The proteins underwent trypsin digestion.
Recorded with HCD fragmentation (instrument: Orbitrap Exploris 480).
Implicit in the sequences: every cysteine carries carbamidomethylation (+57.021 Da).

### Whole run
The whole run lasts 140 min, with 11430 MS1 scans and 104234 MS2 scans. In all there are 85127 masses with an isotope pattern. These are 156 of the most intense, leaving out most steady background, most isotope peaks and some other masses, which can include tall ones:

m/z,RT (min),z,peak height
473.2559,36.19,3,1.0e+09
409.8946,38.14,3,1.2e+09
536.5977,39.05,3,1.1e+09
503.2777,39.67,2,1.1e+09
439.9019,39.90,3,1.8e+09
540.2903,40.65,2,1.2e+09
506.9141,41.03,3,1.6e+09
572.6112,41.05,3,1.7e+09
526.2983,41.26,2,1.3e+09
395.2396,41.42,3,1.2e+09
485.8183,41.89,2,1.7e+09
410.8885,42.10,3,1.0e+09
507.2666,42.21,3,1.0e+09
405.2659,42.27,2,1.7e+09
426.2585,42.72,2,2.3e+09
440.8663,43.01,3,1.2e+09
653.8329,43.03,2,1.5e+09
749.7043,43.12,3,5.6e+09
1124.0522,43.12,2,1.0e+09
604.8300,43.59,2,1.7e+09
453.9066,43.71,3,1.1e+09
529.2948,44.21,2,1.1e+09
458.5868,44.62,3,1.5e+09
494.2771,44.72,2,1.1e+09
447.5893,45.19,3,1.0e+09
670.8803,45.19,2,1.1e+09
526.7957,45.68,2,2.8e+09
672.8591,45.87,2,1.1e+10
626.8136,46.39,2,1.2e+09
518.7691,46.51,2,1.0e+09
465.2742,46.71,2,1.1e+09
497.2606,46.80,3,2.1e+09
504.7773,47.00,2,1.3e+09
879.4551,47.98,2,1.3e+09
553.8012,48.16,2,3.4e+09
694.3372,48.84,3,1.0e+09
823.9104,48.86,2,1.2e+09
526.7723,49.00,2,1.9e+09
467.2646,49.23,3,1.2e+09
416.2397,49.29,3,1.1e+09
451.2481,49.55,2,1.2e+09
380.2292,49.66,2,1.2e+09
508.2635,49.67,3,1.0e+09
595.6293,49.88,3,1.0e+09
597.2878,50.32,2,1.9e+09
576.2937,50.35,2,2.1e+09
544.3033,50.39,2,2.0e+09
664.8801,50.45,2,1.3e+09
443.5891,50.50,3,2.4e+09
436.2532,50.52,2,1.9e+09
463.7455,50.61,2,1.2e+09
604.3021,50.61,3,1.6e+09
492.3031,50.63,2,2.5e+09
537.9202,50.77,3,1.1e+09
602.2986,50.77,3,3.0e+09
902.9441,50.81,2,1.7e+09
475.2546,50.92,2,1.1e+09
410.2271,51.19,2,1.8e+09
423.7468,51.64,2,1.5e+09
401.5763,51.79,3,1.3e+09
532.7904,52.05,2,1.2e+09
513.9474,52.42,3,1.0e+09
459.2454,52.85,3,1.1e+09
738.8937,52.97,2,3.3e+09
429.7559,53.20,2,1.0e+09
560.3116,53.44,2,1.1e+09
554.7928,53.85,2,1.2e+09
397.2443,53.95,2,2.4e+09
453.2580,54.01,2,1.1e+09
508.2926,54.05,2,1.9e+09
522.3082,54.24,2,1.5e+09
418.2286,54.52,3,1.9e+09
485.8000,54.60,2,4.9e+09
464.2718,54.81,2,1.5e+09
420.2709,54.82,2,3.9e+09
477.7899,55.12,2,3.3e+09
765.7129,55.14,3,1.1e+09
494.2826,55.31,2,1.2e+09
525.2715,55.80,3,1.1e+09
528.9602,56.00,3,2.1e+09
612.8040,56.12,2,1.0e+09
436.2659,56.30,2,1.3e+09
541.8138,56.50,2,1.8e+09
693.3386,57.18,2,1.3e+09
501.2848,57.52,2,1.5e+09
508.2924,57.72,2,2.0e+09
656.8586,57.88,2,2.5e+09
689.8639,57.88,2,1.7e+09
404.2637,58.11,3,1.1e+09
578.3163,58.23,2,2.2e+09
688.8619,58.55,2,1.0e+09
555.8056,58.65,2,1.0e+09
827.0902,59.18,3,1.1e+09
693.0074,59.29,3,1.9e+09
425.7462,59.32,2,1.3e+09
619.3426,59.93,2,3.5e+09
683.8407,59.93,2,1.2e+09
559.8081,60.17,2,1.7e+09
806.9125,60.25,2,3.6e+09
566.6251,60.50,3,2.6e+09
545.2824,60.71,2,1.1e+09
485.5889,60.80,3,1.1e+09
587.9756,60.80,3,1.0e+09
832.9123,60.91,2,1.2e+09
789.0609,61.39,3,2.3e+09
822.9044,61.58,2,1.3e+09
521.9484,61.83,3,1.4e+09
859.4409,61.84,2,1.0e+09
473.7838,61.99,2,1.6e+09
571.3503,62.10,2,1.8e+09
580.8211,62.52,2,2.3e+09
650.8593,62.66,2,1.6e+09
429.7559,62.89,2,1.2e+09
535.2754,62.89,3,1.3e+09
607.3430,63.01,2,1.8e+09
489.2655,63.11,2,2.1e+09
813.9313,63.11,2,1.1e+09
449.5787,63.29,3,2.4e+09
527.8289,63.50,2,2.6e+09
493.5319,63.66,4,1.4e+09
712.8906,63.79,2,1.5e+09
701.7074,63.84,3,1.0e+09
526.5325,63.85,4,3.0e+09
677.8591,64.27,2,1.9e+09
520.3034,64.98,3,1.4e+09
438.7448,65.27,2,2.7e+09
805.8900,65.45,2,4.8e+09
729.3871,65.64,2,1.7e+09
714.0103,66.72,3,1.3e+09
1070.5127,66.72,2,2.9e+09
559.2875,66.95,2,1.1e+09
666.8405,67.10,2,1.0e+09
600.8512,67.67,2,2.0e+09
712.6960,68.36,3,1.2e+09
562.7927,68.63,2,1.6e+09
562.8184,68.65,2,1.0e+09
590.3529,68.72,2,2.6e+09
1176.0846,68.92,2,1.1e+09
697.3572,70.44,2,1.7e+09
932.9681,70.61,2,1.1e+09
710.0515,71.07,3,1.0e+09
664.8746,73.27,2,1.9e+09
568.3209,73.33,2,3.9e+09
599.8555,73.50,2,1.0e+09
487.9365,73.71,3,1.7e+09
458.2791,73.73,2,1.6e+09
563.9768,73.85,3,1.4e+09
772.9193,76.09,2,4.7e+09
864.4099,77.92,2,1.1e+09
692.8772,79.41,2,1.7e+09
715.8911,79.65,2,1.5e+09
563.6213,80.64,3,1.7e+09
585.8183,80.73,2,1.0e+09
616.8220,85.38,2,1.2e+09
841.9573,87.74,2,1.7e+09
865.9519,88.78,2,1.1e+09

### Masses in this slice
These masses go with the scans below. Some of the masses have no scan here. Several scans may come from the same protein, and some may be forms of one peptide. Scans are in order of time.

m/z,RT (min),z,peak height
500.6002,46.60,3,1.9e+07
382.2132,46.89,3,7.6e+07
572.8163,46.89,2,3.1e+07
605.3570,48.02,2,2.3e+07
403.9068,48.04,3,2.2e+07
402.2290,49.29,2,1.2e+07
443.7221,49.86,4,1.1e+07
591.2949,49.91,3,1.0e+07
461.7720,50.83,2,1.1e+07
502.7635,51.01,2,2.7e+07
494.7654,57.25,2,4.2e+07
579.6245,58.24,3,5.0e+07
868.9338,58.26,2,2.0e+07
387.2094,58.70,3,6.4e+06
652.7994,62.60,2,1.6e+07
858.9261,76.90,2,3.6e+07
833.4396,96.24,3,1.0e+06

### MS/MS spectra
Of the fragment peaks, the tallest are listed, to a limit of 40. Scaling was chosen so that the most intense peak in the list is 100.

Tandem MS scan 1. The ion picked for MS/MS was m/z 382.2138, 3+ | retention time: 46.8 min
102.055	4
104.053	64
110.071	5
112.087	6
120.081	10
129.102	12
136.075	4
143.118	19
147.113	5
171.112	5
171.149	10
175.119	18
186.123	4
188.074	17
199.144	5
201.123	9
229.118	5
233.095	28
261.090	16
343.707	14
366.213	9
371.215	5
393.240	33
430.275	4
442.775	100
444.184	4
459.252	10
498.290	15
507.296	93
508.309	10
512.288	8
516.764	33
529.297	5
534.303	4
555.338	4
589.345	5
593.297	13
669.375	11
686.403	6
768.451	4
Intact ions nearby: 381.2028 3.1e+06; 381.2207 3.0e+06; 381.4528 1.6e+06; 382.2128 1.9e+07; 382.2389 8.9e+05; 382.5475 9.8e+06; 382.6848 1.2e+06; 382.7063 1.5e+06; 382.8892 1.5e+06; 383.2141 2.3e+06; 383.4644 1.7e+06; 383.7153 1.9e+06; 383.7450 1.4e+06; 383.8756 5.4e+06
Peak identities:
175.12	y1 +R
686.40	y6
343.71	y6^2
393.24	y7^2 +V
442.78	y8^2 +V
507.30	y9^2 +E
261.09	b2 +ME
371.22	y3-17
555.34	y5-17
669.38	y6-17
768.45	y7-17
498.29	y9-18^2
233.10	a2
143.12	int. LG-28
171.11	int. LG
171.15	int. VV-28
199.14	int. VV
201.12	int. EV-28
229.12	int. EV
102.06	imm(E)
104.05	imm(M)
112.09	imm(R-17)
Suggested sequence: MEVVNALGRR
Chance of being right: 95%

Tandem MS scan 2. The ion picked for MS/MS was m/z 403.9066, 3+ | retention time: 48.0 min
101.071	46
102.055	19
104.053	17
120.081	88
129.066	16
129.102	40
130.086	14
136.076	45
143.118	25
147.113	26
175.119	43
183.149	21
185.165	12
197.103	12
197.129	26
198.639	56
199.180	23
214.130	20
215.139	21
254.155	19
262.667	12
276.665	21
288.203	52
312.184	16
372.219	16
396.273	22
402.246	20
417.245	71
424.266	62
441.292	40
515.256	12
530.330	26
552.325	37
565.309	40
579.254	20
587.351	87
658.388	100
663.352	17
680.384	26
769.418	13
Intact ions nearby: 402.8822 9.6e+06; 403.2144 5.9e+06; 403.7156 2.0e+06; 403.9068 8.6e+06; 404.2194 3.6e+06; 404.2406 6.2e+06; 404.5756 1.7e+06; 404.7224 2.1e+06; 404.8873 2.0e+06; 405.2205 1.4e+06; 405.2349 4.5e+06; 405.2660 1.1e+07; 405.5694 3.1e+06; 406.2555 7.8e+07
Peak identities:
175.12	y1 +R
288.20	y2 +L
417.25	y3 +E
530.33	y4 +I
587.35	y5 +G
658.39	y6 +A
214.13	b2 +GR
424.27	b4 +PI
552.33	b5 +Q
276.67	b5^2
312.18	b6^2 +A
680.38	b7 +G
769.42	y7-17
197.10	b2-17
663.35	b7-17
396.27	a4
129.07	int. AG
101.07	imm(Q)
102.06	imm(E)
Suggested sequence: GRPIQAGIELR
Chance of being right: 99%

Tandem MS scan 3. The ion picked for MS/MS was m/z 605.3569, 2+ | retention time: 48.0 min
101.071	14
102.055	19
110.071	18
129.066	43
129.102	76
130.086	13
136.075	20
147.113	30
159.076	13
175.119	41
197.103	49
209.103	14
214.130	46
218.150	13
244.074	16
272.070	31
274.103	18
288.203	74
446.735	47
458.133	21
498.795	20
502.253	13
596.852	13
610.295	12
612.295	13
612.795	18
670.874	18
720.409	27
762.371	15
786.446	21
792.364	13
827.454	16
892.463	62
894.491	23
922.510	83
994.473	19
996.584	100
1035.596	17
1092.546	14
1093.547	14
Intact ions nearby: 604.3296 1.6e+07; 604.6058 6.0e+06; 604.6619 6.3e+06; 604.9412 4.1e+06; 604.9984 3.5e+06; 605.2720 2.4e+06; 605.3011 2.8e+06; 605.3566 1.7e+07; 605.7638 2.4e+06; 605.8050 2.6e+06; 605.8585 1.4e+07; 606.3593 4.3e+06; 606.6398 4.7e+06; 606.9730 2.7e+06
Same neutral mass as scan 2, at another charge and at about the same time. The peaks in common include scan 2's b2, y1 and y2.
Peak identities:
175.12	y1 +R
288.20	y2 +L
786.45	y7
996.58	y9 +PI
498.80	y9^2
214.13	b2 +GR
922.51	b9
1035.60	b10 +L
197.10	b2-17
129.07	int. AG
101.07	imm(Q)
102.06	imm(E)
Suggested sequence: GRPIQAGIELR
Chance of being right: 90%

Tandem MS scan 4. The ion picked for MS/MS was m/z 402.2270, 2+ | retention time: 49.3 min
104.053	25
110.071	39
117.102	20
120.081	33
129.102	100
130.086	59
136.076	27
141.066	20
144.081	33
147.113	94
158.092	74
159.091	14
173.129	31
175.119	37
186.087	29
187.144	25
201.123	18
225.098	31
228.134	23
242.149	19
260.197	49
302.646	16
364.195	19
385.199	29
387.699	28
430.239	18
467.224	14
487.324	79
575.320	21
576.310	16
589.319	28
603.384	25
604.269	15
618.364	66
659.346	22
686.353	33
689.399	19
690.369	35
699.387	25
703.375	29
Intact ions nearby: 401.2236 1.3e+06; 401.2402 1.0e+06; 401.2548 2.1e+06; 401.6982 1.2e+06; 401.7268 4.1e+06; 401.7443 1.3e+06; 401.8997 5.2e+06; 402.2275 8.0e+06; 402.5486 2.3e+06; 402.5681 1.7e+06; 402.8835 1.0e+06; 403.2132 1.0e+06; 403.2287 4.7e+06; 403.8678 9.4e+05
Peak identities:
147.11	y1 +K
260.20	y2 +I
487.32	y5 +GGL
618.36	y6 +M
689.40	y7 +A
186.09	b2 +NA
129.10	y1-18
130.09	y1-17
158.09	a2
228.13	int. GGL
104.05	imm(M)
Suggested sequence: NAMGGLIK
Chance of being right: 50%
Lower-ranked matches: NAMGGIIK, probability 50%
I/L variants: identical fragment masses.

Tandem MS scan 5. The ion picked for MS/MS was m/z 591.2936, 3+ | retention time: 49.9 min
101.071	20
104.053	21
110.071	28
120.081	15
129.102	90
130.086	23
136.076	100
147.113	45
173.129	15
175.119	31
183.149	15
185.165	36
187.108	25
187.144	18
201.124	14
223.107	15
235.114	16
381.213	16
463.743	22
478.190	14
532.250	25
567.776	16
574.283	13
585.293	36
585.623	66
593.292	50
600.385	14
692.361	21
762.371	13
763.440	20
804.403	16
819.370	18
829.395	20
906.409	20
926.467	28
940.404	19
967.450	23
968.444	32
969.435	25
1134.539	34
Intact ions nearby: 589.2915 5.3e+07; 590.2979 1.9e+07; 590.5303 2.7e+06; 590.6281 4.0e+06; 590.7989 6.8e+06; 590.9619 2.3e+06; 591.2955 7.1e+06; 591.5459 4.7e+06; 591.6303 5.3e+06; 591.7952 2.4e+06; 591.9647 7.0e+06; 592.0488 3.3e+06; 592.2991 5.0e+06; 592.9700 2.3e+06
Peak identities:
147.11	y1 +K
381.21	y3 +AY
593.29	y5 +PD
692.36	y6 +V
926.47	y8 +PH
463.74	y8^2
129.10	y1-18
130.09	y1-17
532.25	b9-17^2
101.07	a1
585.29	parent-18^3
585.62	parent-17^3
104.05	imm(M)
110.07	imm(H)
136.08	imm(Y)
Suggested sequence: QSKEEIMPHVPDAYK
Chance of being right: 90%

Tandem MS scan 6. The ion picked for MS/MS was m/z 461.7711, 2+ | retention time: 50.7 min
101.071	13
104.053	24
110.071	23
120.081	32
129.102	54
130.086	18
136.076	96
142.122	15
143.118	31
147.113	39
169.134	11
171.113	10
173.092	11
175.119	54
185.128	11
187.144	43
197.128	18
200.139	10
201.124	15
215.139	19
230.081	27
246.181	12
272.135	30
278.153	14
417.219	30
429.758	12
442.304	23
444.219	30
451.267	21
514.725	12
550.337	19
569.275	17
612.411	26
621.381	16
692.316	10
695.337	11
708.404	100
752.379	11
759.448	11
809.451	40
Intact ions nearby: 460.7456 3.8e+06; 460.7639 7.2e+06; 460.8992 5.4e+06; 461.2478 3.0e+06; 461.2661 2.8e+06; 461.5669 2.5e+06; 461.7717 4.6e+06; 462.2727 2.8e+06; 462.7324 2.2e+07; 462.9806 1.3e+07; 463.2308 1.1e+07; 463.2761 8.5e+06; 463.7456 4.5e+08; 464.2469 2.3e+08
Peak identities:
175.12	y1 +R
451.27	y3 +YI
550.34	y4 +V
708.40	y6 +SA
809.45	y7 +T
215.14	b2 +LT
197.13	b2-18
187.14	a2
143.12	int. AV-28
171.11	int. AV
136.08	imm(Y)
Suggested sequence: LTSAVYIR
Chance of being right: 99%

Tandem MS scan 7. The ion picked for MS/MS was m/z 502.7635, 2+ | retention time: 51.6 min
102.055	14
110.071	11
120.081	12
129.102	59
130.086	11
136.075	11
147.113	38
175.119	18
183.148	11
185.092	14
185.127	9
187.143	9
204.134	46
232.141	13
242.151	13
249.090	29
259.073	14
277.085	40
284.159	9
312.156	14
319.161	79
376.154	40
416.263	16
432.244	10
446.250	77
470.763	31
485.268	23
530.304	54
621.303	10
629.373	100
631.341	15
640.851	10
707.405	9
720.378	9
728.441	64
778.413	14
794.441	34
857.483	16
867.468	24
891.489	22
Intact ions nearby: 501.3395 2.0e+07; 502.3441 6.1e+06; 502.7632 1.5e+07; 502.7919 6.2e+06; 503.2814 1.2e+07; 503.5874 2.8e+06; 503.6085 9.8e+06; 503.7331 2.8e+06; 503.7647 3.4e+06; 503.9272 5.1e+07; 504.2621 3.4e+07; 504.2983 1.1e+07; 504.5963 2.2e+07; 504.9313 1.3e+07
Peak identities:
175.12	y1 +R
232.14	y2 +G
416.26	y4 +AL
530.30	y5 +N
629.37	y6 +V
728.44	y7 +V
857.48	y8 +E
277.09	b2 +M(ox)E
376.15	b3 +V
259.07	b2-18
312.16	b3-64
249.09	a2
470.76	parent-64^2
242.15	int. ALG
102.06	imm(E)
Suggested sequence: M(ox)EVVNALGR
Chance of being right: 95%

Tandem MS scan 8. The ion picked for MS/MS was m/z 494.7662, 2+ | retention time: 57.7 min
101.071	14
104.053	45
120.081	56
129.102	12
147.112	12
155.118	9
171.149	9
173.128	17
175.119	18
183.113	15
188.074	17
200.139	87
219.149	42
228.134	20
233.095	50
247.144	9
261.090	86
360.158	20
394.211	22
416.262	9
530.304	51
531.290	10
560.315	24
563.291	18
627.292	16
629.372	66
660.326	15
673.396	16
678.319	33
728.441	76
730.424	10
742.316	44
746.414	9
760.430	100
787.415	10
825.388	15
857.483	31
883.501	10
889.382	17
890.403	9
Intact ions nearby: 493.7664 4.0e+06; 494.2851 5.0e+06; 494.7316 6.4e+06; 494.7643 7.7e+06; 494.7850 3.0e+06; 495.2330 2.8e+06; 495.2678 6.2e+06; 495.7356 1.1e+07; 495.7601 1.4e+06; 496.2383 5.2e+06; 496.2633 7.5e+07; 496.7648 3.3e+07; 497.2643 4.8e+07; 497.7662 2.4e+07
Compared with scan 7, the neutral mass is about 15.99 Da lighter. Shared peaks include that scan's y1, y4, y5, y6, y7 and y8. Shifted by that mass: scan 7's b2 to 261.09, b3 to 360.16.
Peak identities:
175.12	y1 +R
416.26	y4 +ALG
530.30	y5 +N
629.37	y6 +V
728.44	y7 +V
857.48	y8 +E
261.09	b2 +ME
360.16	b3 +V
233.10	a2
104.05	imm(M)
Suggested sequence: MEVVNALGR
Chance of being right: 95%

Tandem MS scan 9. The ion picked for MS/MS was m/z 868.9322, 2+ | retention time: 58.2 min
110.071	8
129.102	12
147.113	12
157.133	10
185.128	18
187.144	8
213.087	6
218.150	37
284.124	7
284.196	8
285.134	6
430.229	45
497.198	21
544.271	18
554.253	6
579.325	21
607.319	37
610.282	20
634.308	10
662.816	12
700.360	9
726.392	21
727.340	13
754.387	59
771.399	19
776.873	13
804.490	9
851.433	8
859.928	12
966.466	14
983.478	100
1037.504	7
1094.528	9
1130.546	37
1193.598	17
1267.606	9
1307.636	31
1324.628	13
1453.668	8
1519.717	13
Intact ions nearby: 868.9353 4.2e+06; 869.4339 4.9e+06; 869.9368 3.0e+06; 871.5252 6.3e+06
Peak identities:
147.11	y1 +K
218.15	y2 +A
430.23	y4 +PD
544.27	y5 +N
700.36	y7 +GV
771.40	y8 +A
983.48	y10 +PD
1130.55	y11 +F
1267.61	y12 +H
634.31	y12^2
1324.63	y13 +G
662.82	y13^2
1453.67	y14 +E
727.34	y14^2
776.87	y15^2 +V
185.13	b2 +AL
284.20	b3 +V
607.32	b6 +EGH
754.39	b7 +F
851.43	b8 +P
966.47	b9 +D
1037.50	b10 +A
1094.53	b11 +G
1193.60	b12 +V
1307.64	b13 +N
1519.72	b15 +PD
129.10	y1-18
157.13	a2
579.33	a6
726.39	a7
859.93	parent-18^2
213.09	int. PD
284.12	int. PDA
285.13	int. HF
554.25	int. PDAGVN
110.07	imm(H)
Suggested sequence: ALVEGHFPDAGVNPDAK
Chance of being right: 99%

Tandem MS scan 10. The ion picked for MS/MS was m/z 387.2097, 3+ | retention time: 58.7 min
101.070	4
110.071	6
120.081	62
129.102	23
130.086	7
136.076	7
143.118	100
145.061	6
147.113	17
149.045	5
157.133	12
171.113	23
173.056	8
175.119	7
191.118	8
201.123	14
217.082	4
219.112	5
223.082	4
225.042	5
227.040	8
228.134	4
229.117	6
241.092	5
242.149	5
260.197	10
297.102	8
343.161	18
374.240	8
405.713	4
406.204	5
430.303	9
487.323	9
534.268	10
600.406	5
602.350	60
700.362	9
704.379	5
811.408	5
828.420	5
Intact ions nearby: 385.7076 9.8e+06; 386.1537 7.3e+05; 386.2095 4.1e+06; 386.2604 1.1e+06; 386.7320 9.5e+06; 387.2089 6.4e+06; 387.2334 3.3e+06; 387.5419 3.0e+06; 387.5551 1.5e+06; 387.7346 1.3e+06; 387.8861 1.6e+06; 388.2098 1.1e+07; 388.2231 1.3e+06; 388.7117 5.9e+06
Peak identities:
147.11	y1 +K
700.36	y5
828.42	y6 +Q
219.11	b2 +FA
129.10	y1-18
130.09	y1-17
811.41	y6-17
405.71	y6-18^2
406.20	y6-17^2
191.12	a2
101.07	imm(Q)
120.08	imm(F)
136.08	imm(Y)
Suggested sequence: FALQYDFKK
Chance of being right: 99%

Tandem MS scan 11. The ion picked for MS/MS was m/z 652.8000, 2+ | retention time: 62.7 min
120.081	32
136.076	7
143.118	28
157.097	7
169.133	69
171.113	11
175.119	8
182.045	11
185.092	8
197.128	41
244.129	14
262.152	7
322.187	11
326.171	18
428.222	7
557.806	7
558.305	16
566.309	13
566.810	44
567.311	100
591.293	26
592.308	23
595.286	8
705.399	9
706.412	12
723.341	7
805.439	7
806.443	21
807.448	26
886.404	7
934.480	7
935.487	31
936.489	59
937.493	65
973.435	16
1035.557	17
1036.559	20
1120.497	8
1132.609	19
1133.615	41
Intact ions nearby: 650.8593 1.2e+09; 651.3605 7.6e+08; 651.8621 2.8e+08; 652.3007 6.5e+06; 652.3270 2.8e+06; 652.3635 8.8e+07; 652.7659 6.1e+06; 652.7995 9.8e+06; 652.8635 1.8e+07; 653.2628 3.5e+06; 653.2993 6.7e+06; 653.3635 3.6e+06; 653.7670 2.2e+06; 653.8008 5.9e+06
Peak identities:
175.12	y1 +R
322.19	y2 +F
595.29	y5 +GTD
723.34	y6 +Q
886.40	y7 +Y
973.44	y8 +S
1120.50	y9 +F
185.09	b2 +SP
157.10	a2
120.08	imm(F)
136.08	imm(Y)
Suggested sequence: SPFSYQGTDFR
Chance of being right: 90%

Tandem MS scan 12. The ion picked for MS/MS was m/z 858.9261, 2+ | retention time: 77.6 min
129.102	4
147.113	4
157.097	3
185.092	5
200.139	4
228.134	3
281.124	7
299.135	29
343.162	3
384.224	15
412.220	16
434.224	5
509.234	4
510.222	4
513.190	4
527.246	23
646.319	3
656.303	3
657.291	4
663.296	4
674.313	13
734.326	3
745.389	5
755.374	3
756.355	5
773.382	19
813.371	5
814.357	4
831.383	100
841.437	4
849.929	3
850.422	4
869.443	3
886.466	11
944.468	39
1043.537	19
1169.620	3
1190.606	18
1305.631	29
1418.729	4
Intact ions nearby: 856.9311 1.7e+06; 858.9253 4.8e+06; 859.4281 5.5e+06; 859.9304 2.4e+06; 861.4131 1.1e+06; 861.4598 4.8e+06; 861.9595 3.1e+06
Peak identities: none made
Suggested sequence: unknown

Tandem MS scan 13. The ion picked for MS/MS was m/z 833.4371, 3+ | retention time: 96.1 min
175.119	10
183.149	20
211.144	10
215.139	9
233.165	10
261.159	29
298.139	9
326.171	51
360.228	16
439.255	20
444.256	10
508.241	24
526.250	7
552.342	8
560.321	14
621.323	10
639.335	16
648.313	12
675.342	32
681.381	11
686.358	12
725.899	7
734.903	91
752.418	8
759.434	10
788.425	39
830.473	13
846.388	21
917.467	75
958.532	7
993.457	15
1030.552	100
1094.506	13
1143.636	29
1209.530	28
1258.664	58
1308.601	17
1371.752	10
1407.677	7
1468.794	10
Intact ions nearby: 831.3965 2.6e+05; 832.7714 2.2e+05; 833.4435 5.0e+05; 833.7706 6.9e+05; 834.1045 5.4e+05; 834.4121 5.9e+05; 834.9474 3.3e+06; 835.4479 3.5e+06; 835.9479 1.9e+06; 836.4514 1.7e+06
Peak identities:
759.43	y7
830.47	y8 +A
958.53	y9 +Q
508.24	b5-17
215.14	a2
Suggested sequence: ELPNAVTLLSQQDMQAAQVNSIK
Chance of being right: 60%

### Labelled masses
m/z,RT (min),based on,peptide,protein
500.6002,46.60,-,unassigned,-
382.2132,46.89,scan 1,MEVVNALGRR,rpsI
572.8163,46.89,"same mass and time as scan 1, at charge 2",MEVVNALGRR,rpsI
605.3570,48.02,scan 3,GRPIQAGIELR,TonB-dependent receptor (A0A415N4M1)
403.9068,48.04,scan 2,GRPIQAGIELR,TonB-dependent receptor (A0A415N4M1)
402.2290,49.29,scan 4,NAMGGLIK (I or L uncertain),TonB-dependent receptor (A0A415N4M1)
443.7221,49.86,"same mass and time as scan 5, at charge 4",QSKEEIMPHVPDAYK,TonB-dependent receptor (A0A415N4M1)
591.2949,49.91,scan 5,QSKEEIMPHVPDAYK,TonB-dependent receptor (A0A415N4M1)
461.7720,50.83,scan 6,LTSAVYIR,TonB-dependent receptor (A0A415N4M1)
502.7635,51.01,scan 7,M(ox)EVVNALGR,rpsI
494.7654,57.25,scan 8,MEVVNALGR,rpsI
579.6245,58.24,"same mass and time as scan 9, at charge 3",ALVEGHFPDAGVNPDAK,TonB-dependent receptor (A0A415N4M1)
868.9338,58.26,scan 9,ALVEGHFPDAGVNPDAK,TonB-dependent receptor (A0A415N4M1)
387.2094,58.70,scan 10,FALQYDFKK,TonB-dependent receptor (A0A415N4M1)
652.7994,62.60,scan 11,SPFSYQGTDFR,TonB-dependent receptor (A0A415N4M1)
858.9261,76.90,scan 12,unassigned,-
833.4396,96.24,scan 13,ELPNAVTLLSQQDMQAAQVNSIK (uncertain),"TonB-dependent receptor (A0A415N4M1), if the peptide is right"

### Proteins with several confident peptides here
- Scans 1, 7 and 8: 2 peptides of Small ribosomal subunit protein uS9 (rpsI, A0A139LT84, Bacteroides intestinalis). These scans cover residues 1-10 of its 128 residues.
- Scans 2, 3, 4, 5, 6, 9, 10 and 11: 7 peptides of TonB-dependent receptor (DWZ95_16625, A0A415N4M1, Bacteroides intestinalis). These scans cover residues 89-96, 146-153, 158-168, 511-519, 557-588 and 798-808 of its 811 residues. Scan 13 may belong here too.